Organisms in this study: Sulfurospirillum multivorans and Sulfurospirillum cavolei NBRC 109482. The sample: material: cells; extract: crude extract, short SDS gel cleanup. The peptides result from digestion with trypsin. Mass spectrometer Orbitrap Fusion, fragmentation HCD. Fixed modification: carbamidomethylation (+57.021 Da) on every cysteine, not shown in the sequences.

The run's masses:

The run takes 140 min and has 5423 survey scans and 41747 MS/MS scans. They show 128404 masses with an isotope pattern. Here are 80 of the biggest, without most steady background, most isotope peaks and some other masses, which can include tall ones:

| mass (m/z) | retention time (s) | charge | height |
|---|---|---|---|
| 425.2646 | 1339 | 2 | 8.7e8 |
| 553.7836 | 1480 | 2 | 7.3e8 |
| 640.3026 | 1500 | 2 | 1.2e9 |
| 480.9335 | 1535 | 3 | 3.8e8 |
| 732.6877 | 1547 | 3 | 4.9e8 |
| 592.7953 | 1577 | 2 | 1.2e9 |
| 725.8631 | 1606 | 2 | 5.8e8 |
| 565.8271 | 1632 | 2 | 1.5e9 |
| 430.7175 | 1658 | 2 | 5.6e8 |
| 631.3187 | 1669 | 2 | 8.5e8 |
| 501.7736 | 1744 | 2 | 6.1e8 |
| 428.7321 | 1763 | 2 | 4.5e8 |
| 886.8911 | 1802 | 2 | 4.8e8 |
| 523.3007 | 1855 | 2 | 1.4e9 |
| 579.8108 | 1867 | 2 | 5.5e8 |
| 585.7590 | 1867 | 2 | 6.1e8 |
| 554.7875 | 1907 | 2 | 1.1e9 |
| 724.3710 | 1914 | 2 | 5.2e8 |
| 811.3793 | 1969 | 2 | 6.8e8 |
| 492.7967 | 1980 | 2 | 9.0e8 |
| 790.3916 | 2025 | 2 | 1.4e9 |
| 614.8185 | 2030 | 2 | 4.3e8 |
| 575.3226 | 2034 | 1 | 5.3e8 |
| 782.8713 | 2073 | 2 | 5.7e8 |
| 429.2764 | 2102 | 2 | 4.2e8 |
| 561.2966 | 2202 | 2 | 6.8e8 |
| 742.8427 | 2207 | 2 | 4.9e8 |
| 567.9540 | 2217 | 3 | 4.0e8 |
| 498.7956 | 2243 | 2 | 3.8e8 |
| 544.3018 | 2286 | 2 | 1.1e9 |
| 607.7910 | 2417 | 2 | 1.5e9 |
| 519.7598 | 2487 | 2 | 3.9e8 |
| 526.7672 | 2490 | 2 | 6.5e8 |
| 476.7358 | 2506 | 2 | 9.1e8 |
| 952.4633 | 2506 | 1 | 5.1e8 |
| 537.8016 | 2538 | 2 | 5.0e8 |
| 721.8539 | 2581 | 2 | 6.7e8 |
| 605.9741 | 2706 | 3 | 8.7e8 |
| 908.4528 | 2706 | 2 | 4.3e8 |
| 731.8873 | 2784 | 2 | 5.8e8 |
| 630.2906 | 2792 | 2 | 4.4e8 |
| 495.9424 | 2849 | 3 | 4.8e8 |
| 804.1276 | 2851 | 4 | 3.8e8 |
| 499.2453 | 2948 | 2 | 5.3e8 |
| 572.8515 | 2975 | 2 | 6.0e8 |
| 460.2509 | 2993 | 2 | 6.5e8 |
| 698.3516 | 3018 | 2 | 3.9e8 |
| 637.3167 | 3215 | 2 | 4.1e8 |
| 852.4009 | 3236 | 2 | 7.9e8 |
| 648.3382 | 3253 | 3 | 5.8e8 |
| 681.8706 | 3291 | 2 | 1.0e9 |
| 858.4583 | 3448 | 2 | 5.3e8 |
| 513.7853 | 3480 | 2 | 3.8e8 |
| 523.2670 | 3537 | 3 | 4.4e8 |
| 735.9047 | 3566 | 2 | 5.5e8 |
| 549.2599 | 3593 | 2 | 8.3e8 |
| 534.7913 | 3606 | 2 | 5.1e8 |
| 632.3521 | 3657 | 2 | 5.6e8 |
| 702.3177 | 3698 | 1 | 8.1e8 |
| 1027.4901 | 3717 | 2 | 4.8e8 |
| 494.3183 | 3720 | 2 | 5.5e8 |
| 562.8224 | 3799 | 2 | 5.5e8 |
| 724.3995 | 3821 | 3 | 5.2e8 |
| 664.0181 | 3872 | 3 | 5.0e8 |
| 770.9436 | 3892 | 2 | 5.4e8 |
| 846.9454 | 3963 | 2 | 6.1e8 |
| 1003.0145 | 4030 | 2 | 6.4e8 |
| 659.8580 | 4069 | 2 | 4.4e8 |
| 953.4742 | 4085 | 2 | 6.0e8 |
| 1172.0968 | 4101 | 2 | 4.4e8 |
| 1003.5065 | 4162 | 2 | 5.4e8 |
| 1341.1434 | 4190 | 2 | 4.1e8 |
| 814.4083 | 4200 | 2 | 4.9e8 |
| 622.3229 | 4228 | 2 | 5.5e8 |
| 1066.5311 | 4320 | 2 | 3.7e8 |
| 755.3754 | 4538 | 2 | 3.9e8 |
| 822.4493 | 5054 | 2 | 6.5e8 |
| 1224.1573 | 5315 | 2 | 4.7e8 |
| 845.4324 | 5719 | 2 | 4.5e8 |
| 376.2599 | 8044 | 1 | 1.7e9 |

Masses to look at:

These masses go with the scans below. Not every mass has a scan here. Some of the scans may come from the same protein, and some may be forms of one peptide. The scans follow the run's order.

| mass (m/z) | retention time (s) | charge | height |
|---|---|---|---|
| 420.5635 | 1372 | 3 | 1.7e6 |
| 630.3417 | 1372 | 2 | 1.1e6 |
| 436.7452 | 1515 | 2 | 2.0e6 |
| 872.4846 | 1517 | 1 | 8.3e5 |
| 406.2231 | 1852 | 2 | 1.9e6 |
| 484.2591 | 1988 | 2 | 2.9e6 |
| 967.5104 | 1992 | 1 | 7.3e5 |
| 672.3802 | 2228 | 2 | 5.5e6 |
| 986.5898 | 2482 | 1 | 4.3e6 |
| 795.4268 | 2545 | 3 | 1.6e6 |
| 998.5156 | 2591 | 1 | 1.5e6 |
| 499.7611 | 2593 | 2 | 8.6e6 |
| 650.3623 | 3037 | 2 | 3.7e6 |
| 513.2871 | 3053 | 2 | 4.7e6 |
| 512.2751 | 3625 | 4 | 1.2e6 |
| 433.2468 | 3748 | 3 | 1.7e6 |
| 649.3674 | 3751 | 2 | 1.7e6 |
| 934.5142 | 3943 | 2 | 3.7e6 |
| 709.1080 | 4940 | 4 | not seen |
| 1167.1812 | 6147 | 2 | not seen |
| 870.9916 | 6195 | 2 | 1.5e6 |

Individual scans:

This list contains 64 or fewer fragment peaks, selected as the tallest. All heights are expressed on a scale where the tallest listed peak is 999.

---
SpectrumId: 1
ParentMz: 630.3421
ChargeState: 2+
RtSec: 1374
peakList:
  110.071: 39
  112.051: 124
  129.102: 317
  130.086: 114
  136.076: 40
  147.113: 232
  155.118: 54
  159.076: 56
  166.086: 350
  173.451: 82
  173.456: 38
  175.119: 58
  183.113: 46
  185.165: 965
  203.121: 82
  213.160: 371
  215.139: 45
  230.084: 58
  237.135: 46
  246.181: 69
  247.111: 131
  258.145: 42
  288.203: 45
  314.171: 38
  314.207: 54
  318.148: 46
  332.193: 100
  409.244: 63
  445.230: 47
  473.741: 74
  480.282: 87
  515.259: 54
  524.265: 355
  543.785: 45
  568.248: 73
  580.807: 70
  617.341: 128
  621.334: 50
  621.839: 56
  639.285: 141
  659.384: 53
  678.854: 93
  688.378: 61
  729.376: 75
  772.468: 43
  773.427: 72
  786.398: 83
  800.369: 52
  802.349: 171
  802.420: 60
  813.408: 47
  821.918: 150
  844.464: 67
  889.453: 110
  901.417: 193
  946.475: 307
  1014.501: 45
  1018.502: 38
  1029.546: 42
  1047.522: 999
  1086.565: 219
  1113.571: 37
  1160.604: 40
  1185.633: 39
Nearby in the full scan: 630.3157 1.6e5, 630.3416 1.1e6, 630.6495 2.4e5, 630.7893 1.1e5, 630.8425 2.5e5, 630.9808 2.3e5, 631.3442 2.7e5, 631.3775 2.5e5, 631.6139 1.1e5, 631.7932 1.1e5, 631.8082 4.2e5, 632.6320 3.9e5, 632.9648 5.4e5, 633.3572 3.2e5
Ranking: {"VITGSNAHAYVK": 0.99}
From: Ribosomal protein uS12 methylthiotransferase RimO (rimO, A0AA86AJU5)
What each peak is:
110.071 immonium H
129.102 y(1)-18
130.086 y(1)-17
136.076 immonium Y
147.113 y(1)
159.076 TG internal
185.165 a(2)
213.160 b(2)
215.139 IT internal
246.181 y(2)
314.207 b(3)
409.244 y(3)
445.230 y(8)^2
473.741 y(9)^2
480.282 y(4)
515.259 y(10)-18^2
524.265 y(10)^2
580.807 y(11)^2
617.341 y(5)
621.334 prec-18^2
621.839 prec-18^2 iso1
688.378 y(6)
802.420 y(7)
889.453 y(8)
946.475 y(9)
1014.501 b(10)
1047.522 y(10)
1113.571 b(11)
1160.604 y(11)

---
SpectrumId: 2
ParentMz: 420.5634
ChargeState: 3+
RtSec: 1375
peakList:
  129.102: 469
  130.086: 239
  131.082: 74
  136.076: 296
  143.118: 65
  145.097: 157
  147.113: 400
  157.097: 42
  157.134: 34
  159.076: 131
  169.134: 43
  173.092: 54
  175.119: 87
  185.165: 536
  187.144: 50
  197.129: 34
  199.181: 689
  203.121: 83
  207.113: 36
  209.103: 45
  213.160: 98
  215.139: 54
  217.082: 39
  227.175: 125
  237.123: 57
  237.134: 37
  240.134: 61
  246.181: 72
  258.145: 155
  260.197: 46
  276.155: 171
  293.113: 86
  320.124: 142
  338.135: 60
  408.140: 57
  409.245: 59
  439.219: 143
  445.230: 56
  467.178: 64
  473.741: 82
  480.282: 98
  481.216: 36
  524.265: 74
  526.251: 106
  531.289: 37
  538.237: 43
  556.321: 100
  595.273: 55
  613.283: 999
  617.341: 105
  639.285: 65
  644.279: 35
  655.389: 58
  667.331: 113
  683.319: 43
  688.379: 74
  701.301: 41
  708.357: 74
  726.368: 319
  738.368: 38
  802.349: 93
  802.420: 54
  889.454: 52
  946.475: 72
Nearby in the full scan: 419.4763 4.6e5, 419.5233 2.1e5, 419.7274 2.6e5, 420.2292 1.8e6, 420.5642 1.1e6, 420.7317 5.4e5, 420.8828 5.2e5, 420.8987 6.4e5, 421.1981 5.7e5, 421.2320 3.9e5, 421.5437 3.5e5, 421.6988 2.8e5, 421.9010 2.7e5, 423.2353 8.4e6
The same neutral mass as scan 1, in a different charge state and at about the same time. Shared peaks include scan 1's y(5), y(6), y(7), y(8), y(8)^2, y(9), y(9)^2 and y(10)^2.
Ranking: {"VITGSNAHAYVK": 0.99}
From: Ribosomal protein uS12 methylthiotransferase RimO (rimO, A0AA86AJU5)
What each peak is:
129.102 y(1)-18
130.086 y(1)-17
136.076 immonium Y
147.113 y(1)
185.165 a(2)
213.160 b(2)
246.181 y(2)
409.245 y(3)
445.230 y(8)^2
473.741 y(9)^2
480.282 y(4)
524.265 y(10)^2
617.341 y(5)
688.379 y(6)
802.420 y(7)
889.454 y(8)
946.475 y(9)

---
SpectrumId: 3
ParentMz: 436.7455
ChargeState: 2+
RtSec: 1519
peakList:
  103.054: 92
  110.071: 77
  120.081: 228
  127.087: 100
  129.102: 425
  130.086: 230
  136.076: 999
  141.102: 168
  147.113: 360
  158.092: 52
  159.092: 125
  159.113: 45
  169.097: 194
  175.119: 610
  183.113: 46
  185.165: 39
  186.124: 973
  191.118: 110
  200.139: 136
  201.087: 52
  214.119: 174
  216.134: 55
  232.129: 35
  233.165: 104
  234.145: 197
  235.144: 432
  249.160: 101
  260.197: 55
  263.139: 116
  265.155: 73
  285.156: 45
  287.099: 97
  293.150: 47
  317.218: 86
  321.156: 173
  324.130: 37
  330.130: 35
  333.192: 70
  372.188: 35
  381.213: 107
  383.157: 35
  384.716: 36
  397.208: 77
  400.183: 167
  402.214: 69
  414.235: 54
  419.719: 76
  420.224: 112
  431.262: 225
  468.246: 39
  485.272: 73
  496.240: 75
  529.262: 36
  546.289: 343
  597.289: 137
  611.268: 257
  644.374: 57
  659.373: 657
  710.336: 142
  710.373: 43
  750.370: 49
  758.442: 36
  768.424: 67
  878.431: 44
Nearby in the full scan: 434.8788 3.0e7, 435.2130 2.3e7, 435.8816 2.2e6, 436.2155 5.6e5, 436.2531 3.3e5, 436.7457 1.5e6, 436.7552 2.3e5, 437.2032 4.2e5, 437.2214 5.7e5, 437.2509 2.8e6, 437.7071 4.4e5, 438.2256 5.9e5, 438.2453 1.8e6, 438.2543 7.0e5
Ranking: {"NVIDNGIK": 0.99}
From: histidine kinase (SMUL_1967, A0AA86AP68)
What each peak is:
129.102 y(1)-18
130.086 y(1)-17
147.113 y(1)
186.124 a(2)
214.119 b(2)
216.134 y(4)^2
260.197 y(2)
285.156 NGI internal
287.099 DNG internal
317.218 y(3)
400.183 IDNG internal
414.235 y(4)-17
431.262 y(4)
529.262 y(5)-17
546.289 y(5)
659.373 y(6)
758.442 y(7)

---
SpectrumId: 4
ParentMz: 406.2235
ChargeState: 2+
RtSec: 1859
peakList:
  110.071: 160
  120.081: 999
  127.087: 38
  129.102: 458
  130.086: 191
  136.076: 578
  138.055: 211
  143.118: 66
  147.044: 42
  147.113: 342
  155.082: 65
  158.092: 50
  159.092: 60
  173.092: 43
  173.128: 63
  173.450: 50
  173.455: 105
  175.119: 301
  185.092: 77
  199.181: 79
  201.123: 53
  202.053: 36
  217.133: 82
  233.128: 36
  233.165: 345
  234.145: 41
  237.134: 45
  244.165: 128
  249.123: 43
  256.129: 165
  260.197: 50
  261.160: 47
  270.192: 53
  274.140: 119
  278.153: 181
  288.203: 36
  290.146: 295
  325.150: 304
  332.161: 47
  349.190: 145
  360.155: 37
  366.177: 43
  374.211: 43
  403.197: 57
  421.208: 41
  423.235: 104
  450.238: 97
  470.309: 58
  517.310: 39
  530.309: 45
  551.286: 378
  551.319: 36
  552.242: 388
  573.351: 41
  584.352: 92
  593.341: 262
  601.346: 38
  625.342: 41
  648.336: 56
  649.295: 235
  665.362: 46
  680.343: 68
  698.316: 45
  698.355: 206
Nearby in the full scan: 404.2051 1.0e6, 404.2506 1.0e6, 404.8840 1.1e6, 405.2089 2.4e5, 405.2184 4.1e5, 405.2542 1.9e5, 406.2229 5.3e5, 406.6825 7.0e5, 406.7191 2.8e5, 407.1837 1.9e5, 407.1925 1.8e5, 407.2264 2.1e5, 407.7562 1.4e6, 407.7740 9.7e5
Ranking: {"LFTTAMK": 0.99}
From: histidine kinase (SMUL_1967, A0AA86AP68)
What each peak is:
120.081 immonium F
129.102 y(1)-18
130.086 y(1)-17
147.113 y(1)
233.165 a(2)
256.129 TTA-18 internal
261.160 b(2)
274.140 TTA internal
278.153 y(2)
332.161 y(3)-17
349.190 y(3)
421.208 FTTA internal
450.238 y(4)
551.286 y(5)
680.343 y(6)-18
698.355 y(6)

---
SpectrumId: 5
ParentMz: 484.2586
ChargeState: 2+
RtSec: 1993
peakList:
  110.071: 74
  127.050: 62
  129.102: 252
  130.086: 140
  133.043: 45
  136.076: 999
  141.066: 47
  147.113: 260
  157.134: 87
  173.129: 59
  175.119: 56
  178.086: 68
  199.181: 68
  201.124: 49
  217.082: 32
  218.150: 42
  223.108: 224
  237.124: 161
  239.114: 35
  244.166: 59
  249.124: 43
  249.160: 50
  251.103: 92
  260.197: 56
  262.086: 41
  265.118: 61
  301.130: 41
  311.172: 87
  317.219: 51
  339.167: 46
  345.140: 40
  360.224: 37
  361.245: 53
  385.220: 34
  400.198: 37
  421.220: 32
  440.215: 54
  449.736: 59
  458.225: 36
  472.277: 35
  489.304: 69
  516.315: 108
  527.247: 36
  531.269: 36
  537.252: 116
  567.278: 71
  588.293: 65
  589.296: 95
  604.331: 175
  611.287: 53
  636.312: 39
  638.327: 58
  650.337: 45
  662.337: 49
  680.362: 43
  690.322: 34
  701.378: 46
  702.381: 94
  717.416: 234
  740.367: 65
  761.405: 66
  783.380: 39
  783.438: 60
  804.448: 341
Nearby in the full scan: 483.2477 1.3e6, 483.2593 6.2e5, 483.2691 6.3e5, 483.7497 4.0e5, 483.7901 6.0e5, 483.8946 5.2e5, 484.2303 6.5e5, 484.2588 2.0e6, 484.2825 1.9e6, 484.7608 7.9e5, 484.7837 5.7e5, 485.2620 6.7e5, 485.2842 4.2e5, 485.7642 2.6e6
Ranking: {"YSIDQTIK": 0.99}
From: histidine kinase (SMUL_1967, A0AA86AP68)
What each peak is:
129.102 y(1)-18
130.086 y(1)-17
136.076 immonium Y
147.113 y(1)
173.129 SI-28 internal
201.124 SI internal
223.108 a(2)
251.103 b(2)
260.197 y(2)
345.140 DQT internal
361.245 y(3)
458.225 IDQT internal
472.277 y(4)-17
489.304 y(4)
604.331 y(5)
717.416 y(6)
804.448 y(7)

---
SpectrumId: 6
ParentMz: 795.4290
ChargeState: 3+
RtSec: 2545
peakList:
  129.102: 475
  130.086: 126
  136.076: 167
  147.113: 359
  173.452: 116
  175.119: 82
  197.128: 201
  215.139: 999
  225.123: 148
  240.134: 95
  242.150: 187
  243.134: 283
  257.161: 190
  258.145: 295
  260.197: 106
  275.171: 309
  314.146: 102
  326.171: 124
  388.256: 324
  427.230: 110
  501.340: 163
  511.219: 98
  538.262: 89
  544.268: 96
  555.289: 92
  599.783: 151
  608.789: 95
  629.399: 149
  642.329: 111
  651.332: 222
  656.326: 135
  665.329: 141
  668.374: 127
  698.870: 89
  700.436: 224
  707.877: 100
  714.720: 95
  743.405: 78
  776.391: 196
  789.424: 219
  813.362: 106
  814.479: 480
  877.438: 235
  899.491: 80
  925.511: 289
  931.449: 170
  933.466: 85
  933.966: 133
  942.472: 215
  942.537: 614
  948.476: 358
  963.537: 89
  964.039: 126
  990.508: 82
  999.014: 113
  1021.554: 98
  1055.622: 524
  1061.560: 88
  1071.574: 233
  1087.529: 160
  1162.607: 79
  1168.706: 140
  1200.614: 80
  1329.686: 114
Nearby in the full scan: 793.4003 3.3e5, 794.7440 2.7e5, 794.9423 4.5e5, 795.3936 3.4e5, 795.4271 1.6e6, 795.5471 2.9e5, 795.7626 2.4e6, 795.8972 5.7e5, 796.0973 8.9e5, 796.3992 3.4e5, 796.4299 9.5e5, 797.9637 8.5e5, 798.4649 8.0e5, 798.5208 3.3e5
Ranking: {"EITDKEDKEQIIQNAQIIQK": 0.98}
From: histidine kinase (SMUL_1967, A0AA86AP68)
What each peak is:
129.102 y(1)-18
130.086 y(1)-17
147.113 y(1)
215.139 a(2)
225.123 b(2)-18
242.150 QI internal
243.134 b(2)
257.161 y(2)-18
258.145 y(2)-17
275.171 y(2)
314.146 QNA internal
326.171 b(3)-18
388.256 y(3)
427.230 IQNA internal
501.340 y(4)
599.783 b(10)-18^2
608.789 b(10)^2
629.399 y(5)
656.326 b(11)-18^2
665.329 b(11)^2
700.436 y(6)
714.720 y(18)^3
789.424 prec-18^3
813.362 b(7)-18
814.479 y(7)
899.491 y(15)^2
925.511 y(8)-17
933.466 b(16)-18^2
933.966 b(16)-17^2
942.472 b(16)^2
942.537 y(8)
963.537 y(16)^2
964.039 y(16)^2 iso1
990.508 b(17)-17^2
999.014 b(17)^2
1055.622 y(9)
1071.574 y(18)^2
1168.706 y(10)

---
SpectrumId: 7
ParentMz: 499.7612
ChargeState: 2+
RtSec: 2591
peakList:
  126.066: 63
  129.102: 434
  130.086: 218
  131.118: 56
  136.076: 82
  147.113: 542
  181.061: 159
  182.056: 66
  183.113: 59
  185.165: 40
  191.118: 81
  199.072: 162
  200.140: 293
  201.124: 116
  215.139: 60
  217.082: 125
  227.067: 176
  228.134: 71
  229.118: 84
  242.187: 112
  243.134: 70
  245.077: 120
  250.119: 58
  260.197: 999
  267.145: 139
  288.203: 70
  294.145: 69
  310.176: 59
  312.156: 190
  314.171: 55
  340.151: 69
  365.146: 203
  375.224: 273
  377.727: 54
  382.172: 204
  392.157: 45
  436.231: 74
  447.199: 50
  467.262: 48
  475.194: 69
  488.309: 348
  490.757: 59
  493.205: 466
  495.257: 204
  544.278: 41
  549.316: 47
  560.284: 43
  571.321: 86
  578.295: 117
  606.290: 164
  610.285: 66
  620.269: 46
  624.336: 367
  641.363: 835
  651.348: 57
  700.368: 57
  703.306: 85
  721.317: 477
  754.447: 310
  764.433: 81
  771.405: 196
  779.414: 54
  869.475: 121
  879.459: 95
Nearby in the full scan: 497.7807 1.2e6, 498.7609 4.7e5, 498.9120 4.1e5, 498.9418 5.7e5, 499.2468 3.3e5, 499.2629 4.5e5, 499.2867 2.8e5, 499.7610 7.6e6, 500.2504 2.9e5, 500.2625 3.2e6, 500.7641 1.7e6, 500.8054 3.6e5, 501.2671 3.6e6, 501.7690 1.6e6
Ranking: {"EELTHELK": 0.85}
From: a variant or close relative of Ribosomal protein uS12 methylthiotransferase RimO (rimO, A0AA86AJU5)
What each peak is:
129.102 y(1)-18
130.086 y(1)-17
147.113 y(1)
242.187 y(2)-18
260.197 y(2)
490.757 prec-18^2
610.285 b(5)
721.317 b(6)-18
869.475 y(7)

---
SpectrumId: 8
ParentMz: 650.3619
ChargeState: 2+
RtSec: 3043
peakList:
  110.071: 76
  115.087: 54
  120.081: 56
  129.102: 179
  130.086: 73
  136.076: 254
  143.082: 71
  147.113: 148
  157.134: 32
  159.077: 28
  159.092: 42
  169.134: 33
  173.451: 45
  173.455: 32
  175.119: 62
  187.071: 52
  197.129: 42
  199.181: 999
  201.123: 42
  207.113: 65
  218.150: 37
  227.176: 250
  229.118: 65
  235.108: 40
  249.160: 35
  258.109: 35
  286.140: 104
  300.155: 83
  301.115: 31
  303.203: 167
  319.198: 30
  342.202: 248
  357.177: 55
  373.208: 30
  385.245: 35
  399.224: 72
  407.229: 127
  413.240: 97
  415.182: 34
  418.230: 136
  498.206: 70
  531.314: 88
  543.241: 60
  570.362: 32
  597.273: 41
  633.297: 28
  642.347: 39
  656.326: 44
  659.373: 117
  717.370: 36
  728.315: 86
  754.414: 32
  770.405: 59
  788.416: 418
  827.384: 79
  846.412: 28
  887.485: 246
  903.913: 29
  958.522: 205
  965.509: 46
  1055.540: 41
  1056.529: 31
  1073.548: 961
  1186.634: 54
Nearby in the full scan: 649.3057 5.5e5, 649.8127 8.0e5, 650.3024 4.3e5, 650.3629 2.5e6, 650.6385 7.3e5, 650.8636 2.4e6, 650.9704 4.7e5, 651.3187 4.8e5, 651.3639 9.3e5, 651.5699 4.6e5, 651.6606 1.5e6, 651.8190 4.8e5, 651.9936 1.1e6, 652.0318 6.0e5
Ranking: {"LIDAVEQIDGVK": 0.99}
From: Ribosomal protein uS12 methylthiotransferase RimO (rimO, A0AA86AJU5)
What each peak is:
129.102 y(1)-18
130.086 y(1)-17
147.113 y(1)
159.077 DA-28 internal
187.071 DA internal
199.181 a(2)
201.123 ID-28 internal
227.176 b(2)
229.118 ID internal
258.109 EQ internal
286.140 DAV internal
300.155 IDA internal
303.203 y(3)
342.202 b(3)
357.177 VEQ internal
385.245 a(4)
399.224 IDAV internal
413.240 b(4)
415.182 DAVE internal
418.230 y(4)
531.314 y(5)
642.347 y(6)-17
659.373 y(6)
770.405 y(7)-18
788.416 y(7)
887.485 y(8)
958.522 y(9)
1055.540 y(10)-18
1056.529 y(10)-17
1073.548 y(10)
1186.634 y(11)

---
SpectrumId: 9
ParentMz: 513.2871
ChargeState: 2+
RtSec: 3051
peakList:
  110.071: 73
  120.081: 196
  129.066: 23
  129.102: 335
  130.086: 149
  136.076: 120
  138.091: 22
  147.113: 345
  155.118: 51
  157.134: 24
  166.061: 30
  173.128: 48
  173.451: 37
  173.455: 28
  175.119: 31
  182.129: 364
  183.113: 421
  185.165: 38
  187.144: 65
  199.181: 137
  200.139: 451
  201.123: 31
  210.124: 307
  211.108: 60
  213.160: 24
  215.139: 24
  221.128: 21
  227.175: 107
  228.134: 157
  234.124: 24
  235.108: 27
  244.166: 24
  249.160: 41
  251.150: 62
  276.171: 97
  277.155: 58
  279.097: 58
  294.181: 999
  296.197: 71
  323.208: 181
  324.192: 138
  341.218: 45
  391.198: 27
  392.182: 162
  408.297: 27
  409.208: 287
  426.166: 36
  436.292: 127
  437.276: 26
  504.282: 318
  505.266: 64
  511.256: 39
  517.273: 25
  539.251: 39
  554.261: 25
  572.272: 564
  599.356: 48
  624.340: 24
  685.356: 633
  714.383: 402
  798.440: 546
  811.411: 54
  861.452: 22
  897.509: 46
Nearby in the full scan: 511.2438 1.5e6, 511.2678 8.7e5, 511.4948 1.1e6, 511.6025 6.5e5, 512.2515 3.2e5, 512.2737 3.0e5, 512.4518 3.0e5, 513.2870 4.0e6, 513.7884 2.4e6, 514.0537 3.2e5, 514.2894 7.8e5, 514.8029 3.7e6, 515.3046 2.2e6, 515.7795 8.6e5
Ranking: {"QVILYDFK": 0.99}
From: Flagellar motor switch protein FliM (fliM, A0AA86AJG8)
What each peak is:
120.081 immonium F
129.102 y(1)-18
130.086 y(1)-17
136.076 immonium Y
147.113 y(1)
185.165 VI-28 internal
199.181 IL-28 internal
200.139 a(2)
210.124 b(2)-18
211.108 b(2)-17
213.160 VI internal
227.175 IL internal
228.134 b(2)
276.171 y(2)-18
277.155 y(2)-17
279.097 YD internal
294.181 y(2)
323.208 b(3)-18
324.192 b(3)-17
341.218 b(3)
391.198 y(3)-18
392.182 y(3)-17
409.208 y(3)
426.166 YDF internal
436.292 b(4)-18
437.276 b(4)-17
504.282 prec-18^2
505.266 ILYD internal
539.251 LYDF internal
554.261 y(4)-18
572.272 y(4)
599.356 b(5)-18
685.356 y(5)
714.383 b(6)-18
798.440 y(6)
861.452 b(7)-18
897.509 y(7)

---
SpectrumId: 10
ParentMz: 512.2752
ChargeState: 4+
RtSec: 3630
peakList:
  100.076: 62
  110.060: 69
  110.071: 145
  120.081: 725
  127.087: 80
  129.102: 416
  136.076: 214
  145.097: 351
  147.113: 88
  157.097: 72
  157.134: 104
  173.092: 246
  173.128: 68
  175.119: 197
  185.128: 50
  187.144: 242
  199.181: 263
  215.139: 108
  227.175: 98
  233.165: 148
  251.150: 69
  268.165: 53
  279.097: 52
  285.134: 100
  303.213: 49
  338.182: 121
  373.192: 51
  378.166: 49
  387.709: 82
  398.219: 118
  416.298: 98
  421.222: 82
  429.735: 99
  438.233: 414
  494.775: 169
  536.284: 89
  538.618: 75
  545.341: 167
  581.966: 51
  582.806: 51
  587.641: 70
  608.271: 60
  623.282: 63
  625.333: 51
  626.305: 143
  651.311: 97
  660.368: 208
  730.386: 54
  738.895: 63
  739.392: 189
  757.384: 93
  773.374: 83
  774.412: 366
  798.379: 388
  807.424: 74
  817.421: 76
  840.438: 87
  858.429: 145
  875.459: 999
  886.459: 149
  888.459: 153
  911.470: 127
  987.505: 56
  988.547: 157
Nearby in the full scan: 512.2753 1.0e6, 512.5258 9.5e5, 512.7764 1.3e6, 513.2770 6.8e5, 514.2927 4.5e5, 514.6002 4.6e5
Ranking: {"ATLFHLNNFITNDELKR": 0.99}
From: histidine kinase (SMUL_1967, A0AA86AP68)
What each peak is:
110.071 immonium H
120.081 immonium F
145.097 a(2)
173.092 b(2)
175.119 y(1)
187.144 TL-28 internal
215.139 TL internal
251.150 HL internal
268.165 b(3)-18
285.134 FH internal
303.213 y(2)
387.709 y(6)^2
398.219 LFH internal
416.298 y(3)
438.233 y(7)^2
494.775 y(8)^2
538.618 y(13)^3
545.341 y(4)
587.641 y(14)^3
625.333 y(10)^2
660.368 y(5)
730.386 y(12)-17^2
738.895 y(12)^2
757.384 y(6)-17
774.412 y(6)
807.424 y(13)^2
858.429 y(7)-17
875.459 y(7)
911.470 b(8)
988.547 y(8)

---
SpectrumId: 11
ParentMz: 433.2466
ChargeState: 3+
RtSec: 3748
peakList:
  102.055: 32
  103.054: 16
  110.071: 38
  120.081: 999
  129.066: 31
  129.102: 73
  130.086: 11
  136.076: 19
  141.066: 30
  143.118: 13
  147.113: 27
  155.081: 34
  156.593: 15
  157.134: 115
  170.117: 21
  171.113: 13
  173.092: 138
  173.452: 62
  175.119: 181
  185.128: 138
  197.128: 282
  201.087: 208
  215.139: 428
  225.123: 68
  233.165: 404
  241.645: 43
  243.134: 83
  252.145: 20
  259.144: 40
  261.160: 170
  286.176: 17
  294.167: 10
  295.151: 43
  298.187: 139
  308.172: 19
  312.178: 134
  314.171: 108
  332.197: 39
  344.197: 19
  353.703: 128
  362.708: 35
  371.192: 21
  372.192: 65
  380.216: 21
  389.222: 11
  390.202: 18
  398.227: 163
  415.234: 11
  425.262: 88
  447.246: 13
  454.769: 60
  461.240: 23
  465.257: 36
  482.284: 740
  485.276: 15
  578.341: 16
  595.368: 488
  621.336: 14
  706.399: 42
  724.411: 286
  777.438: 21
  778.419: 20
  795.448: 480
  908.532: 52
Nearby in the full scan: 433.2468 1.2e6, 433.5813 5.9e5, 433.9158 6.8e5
Ranking: {"ELFLAEIGLHR": 0.99}
From: Flagellar motor switch protein FliM (fliM, A0AA86AJG8)
What each peak is:
102.055 a(1)
110.071 immonium H
120.081 immonium F
143.118 IG-28 internal
156.593 y(2)^2
157.134 LA-28 internal
171.113 IG internal
173.092 AE-28 internal
175.119 y(1)
185.128 LA internal
201.087 AE internal
215.139 a(2)
225.123 b(2)-18
233.165 LF-28 internal
241.645 y(4)^2
243.134 b(2)
261.160 LF internal
294.167 y(2)-18
295.151 y(2)-17
298.187 y(5)^2
308.172 GLH internal
312.178 y(2)
314.171 LAE internal
332.197 FLA internal
353.703 y(6)-18^2
362.708 y(6)^2
371.192 AEIG internal
372.192 b(3)-18
389.222 y(7)-18^2
390.202 b(3)
398.227 y(7)^2
425.262 y(3)
454.769 y(8)^2
461.240 FLAE internal
465.257 y(4)-17
482.284 y(4)
485.276 b(4)-18
578.341 y(5)-17
595.368 y(5)
706.399 y(6)-18
724.411 y(6)
777.438 y(7)-18
778.419 y(7)-17
795.448 y(7)
908.532 y(8)

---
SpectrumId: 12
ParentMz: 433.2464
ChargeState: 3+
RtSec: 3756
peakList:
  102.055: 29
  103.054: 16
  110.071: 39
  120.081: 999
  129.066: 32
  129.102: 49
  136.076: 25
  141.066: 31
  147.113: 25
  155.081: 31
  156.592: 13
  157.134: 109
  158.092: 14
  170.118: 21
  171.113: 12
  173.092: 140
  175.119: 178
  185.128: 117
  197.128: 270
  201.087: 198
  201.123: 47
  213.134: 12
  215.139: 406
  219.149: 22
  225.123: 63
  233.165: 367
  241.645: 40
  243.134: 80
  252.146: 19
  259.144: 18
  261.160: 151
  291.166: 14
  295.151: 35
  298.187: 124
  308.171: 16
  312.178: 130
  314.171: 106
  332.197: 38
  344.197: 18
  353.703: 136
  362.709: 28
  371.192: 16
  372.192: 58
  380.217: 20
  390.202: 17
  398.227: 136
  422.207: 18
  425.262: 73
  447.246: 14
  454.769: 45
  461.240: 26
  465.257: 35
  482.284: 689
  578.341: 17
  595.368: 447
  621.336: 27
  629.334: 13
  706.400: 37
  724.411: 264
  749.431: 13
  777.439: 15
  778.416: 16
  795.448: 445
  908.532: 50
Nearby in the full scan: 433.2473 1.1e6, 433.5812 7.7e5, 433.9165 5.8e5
Same precursor as scan 11 and at about the same time. Shared peaks include that scan's y(5), y(5)^2, y(6), y(6)^2, y(7), y(7)^2, y(8) and y(8)^2.
Ranking: {"ELFLAEIGLHR": 0.99}
From: Flagellar motor switch protein FliM (fliM, A0AA86AJG8)
What each peak is:
102.055 a(1)
110.071 immonium H
120.081 immonium F
156.592 y(2)^2
157.134 LA-28 internal
158.092 y(1)-17
171.113 IG internal
173.092 AE-28 internal
175.119 y(1)
185.128 LA internal
201.087 AE internal
213.134 y(3)^2
215.139 a(2)
225.123 b(2)-18
233.165 LF-28 internal
241.645 y(4)^2
243.134 b(2)
261.160 LF internal
295.151 y(2)-17
298.187 y(5)^2
308.171 GLH internal
312.178 y(2)
314.171 LAE internal
332.197 FLA internal
353.703 y(6)-18^2
362.709 y(6)^2
371.192 AEIG internal
372.192 b(3)-18
390.202 b(3)
398.227 y(7)^2
425.262 y(3)
454.769 y(8)^2
461.240 FLAE internal
465.257 y(4)-17
482.284 y(4)
578.341 y(5)-17
595.368 y(5)
706.400 y(6)-18
724.411 y(6)
777.439 y(7)-18
778.416 y(7)-17
795.448 y(7)
908.532 y(8)

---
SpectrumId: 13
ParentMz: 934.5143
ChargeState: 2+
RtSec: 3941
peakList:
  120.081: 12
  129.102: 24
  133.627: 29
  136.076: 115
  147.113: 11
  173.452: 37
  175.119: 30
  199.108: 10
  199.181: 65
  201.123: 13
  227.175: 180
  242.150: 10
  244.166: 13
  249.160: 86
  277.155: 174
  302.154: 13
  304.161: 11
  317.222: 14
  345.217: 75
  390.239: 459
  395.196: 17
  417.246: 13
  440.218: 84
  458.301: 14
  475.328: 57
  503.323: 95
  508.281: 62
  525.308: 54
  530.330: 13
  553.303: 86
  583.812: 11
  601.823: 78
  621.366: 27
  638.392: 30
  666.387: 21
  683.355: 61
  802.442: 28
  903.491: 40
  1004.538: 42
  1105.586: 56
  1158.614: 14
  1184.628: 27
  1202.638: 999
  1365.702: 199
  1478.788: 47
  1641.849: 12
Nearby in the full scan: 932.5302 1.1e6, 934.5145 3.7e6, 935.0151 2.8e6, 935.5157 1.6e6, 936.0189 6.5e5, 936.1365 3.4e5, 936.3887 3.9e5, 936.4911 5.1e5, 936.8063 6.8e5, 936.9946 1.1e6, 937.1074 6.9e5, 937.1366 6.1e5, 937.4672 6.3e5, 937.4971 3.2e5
Ranking: {"ILYLYPTTTSNALIER": 0.99}
From: Ribosomal protein uS12 methylthiotransferase RimO (rimO, A0AA86AJU5)
What each peak is:
136.076 immonium Y
175.119 y(1)
199.108 PT internal
199.181 a(2)
227.175 b(2)
249.160 LY-28 internal
277.155 LY internal
304.161 y(2)
390.239 b(3)
417.246 y(3)
440.218 YLY internal
475.328 a(4)
503.323 b(4)
530.330 y(4)
553.303 LYLY internal
601.823 y(11)^2
638.392 a(5)
666.387 b(5)
683.355 y(12)^2
802.442 y(7)
903.491 y(8)
1004.538 y(9)
1105.586 y(10)
1184.628 y(11)-18
1202.638 y(11)
1365.702 y(12)
1478.788 y(13)
1641.849 y(14)

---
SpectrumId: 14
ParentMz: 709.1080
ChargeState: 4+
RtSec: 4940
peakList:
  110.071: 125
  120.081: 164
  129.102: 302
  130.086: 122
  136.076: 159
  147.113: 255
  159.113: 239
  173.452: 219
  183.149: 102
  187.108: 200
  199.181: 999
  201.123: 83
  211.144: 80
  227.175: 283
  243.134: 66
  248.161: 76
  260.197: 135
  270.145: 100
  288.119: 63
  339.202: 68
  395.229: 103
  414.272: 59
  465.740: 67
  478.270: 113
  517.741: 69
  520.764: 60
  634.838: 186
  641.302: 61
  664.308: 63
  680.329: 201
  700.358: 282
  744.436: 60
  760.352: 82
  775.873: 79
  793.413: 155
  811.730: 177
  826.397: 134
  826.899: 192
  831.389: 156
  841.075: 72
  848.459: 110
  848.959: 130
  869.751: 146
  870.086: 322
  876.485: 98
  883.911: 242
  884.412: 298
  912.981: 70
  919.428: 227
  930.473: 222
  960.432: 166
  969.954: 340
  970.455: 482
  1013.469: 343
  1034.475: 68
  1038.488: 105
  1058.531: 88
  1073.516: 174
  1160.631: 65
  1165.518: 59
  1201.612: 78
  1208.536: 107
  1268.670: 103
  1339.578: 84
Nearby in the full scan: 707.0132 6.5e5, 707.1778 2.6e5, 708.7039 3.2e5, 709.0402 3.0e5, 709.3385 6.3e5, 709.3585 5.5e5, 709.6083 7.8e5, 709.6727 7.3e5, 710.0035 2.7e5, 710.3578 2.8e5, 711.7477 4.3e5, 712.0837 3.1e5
Ranking: {"IISSPLFHNYFDMPIQHISDSMLK": 0.99}
From: Ribosomal protein uS12 methylthiotransferase RimO (rimO, A0AA86AJU5)
What each peak is:
110.071 immonium H
120.081 immonium F
129.102 y(1)-18
130.086 y(1)-17
136.076 immonium Y
147.113 y(1)
183.149 PL-28 internal
199.181 a(2)
201.123 IS internal
211.144 PL internal
227.175 b(2)
260.197 y(2)
339.202 PIQ internal
465.740 y(8)^2
478.270 y(4)
520.764 y(9)-18^2
634.838 y(11)^2
680.329 y(6)
700.358 y(12)^2
793.413 y(7)
811.730 y(20)^3
869.751 y(22)^3
870.086 y(22)^3 iso1
930.473 y(8)
969.954 y(16)^2
970.455 y(16)^2 iso1
1038.488 y(17)^2
1058.531 y(9)
1268.670 y(11)
Probable second peptide in the scan: VSTADTDAYKIEASYDFTK [z=3] - b(2) 187.108, y(2) 248.161, y(3) 395.229, y(6) 760.352, y(7) 831.389, y(8) 960.432, y(9) 1073.516, y(10) 1201.612

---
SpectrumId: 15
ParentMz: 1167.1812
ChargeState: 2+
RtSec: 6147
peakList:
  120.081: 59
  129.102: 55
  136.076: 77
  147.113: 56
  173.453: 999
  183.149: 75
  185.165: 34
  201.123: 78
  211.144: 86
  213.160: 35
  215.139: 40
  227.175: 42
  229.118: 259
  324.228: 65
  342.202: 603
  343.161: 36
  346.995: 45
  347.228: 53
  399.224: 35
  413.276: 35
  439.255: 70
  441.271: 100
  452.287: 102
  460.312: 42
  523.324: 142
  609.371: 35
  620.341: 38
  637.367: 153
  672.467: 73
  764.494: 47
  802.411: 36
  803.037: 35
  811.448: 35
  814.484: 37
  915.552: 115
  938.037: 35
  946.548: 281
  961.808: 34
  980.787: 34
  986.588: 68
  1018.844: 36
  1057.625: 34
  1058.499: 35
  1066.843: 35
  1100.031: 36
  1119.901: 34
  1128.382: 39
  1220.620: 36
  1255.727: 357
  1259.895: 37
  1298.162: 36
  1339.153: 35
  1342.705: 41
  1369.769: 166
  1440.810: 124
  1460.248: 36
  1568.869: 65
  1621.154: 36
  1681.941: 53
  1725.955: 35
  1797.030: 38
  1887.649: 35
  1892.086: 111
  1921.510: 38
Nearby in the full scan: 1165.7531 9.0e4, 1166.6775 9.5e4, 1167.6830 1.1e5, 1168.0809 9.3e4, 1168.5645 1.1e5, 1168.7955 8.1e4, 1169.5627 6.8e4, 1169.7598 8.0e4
Ranking: no peptide assigned

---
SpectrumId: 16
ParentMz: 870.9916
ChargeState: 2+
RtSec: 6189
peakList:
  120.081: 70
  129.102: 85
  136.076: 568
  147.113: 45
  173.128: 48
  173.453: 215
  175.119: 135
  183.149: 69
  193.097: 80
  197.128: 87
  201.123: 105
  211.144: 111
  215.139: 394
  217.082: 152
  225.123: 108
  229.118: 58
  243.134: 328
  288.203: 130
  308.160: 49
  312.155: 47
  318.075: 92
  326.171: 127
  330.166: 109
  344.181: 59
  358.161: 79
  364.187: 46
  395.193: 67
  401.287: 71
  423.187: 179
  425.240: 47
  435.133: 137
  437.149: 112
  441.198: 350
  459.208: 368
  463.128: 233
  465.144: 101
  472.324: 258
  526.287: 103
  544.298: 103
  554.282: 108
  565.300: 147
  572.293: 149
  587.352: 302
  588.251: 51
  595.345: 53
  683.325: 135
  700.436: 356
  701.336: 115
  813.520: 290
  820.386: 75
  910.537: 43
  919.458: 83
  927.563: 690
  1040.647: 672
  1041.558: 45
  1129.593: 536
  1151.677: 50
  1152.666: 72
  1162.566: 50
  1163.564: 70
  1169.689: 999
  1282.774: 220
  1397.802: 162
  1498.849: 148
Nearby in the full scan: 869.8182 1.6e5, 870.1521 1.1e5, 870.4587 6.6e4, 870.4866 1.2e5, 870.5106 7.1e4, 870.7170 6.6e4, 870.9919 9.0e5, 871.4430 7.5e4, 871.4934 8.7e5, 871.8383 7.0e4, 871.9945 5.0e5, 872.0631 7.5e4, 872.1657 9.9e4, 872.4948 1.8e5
Ranking: {"ELTDIELNLLDAILR": 0.99}
From: Flagellar motor switch protein FliM (fliM, A0AA86AJG8)
What each peak is:
175.119 y(1)
201.123 DI-28 internal
215.139 a(2)
217.082 TD internal
225.123 b(2)-18
229.118 DI internal
243.134 b(2)
288.203 y(2)
312.155 LTD-18 internal
326.171 b(3)-18
330.166 LTD internal
344.181 b(3)
358.161 DIE internal
401.287 y(3)
441.198 b(4)-18
459.208 b(4)
472.324 y(4)
544.298 a(5)
554.282 b(5)-18
572.293 b(5)
587.352 y(5)
683.325 b(6)-18
700.436 y(6)
701.336 b(6)
813.520 y(7)
910.537 y(8)-17
927.563 y(8)
1040.647 y(9)
1151.677 y(10)-18
1152.666 y(10)-17
1169.689 y(10)
1282.774 y(11)
1397.802 y(12)
1498.849 y(13)

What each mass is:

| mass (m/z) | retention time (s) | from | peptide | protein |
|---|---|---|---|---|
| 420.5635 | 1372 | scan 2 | VITGSNAHAYVK | rimO |
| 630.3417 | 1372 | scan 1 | VITGSNAHAYVK | rimO |
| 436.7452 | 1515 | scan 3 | NVIDNGIK | histidine kinase (A0AA86AP68) |
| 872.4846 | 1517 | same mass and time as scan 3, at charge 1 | NVIDNGIK | histidine kinase (A0AA86AP68) |
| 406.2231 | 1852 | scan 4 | LFTTAMK | histidine kinase (A0AA86AP68) |
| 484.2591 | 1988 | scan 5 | YSIDQTIK | histidine kinase (A0AA86AP68) |
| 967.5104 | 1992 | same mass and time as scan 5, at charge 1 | YSIDQTIK | histidine kinase (A0AA86AP68) |
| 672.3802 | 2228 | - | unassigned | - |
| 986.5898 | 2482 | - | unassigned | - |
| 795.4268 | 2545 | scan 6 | EITDKEDKEQIIQNAQIIQK | histidine kinase (A0AA86AP68) |
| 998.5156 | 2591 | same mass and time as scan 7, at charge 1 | EELTHELK | a variant or close relative of rimO |
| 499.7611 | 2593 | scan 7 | EELTHELK | a variant or close relative of rimO |
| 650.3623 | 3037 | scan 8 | LIDAVEQIDGVK | rimO |
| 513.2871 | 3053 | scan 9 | QVILYDFK | fliM |
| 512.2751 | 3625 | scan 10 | ATLFHLNNFITNDELKR | histidine kinase (A0AA86AP68) |
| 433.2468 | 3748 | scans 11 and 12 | ELFLAEIGLHR | fliM |
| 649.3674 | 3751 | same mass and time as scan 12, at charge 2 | ELFLAEIGLHR | fliM |
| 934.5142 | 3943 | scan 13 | ILYLYPTTTSNALIER | rimO |
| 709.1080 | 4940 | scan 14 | IISSPLFHNYFDMPIQHISDSMLK | rimO |
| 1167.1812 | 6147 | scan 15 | unassigned | - |
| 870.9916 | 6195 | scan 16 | ELTDIELNLLDAILR | fliM |

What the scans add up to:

- Scans 1, 2, 7, 8, 13 and 14: 5 peptides of Ribosomal protein uS12 methylthiotransferase RimO (rimO, A0AA86AJU5) or of its close relatives.
- Scans 3, 4, 5, 6 and 10: 5 peptides of histidine kinase (SMUL_1967, A0AA86AP68). These scans cover residues 50-66, 75-94 and 312-334 of its 410 residues.
- Scans 9, 11, 12 and 16: 3 peptides of Flagellar motor switch protein FliM (fliM, A0AA86AJG8). These scans cover residues 35-42, 144-158 and 301-311 of its 352 residues.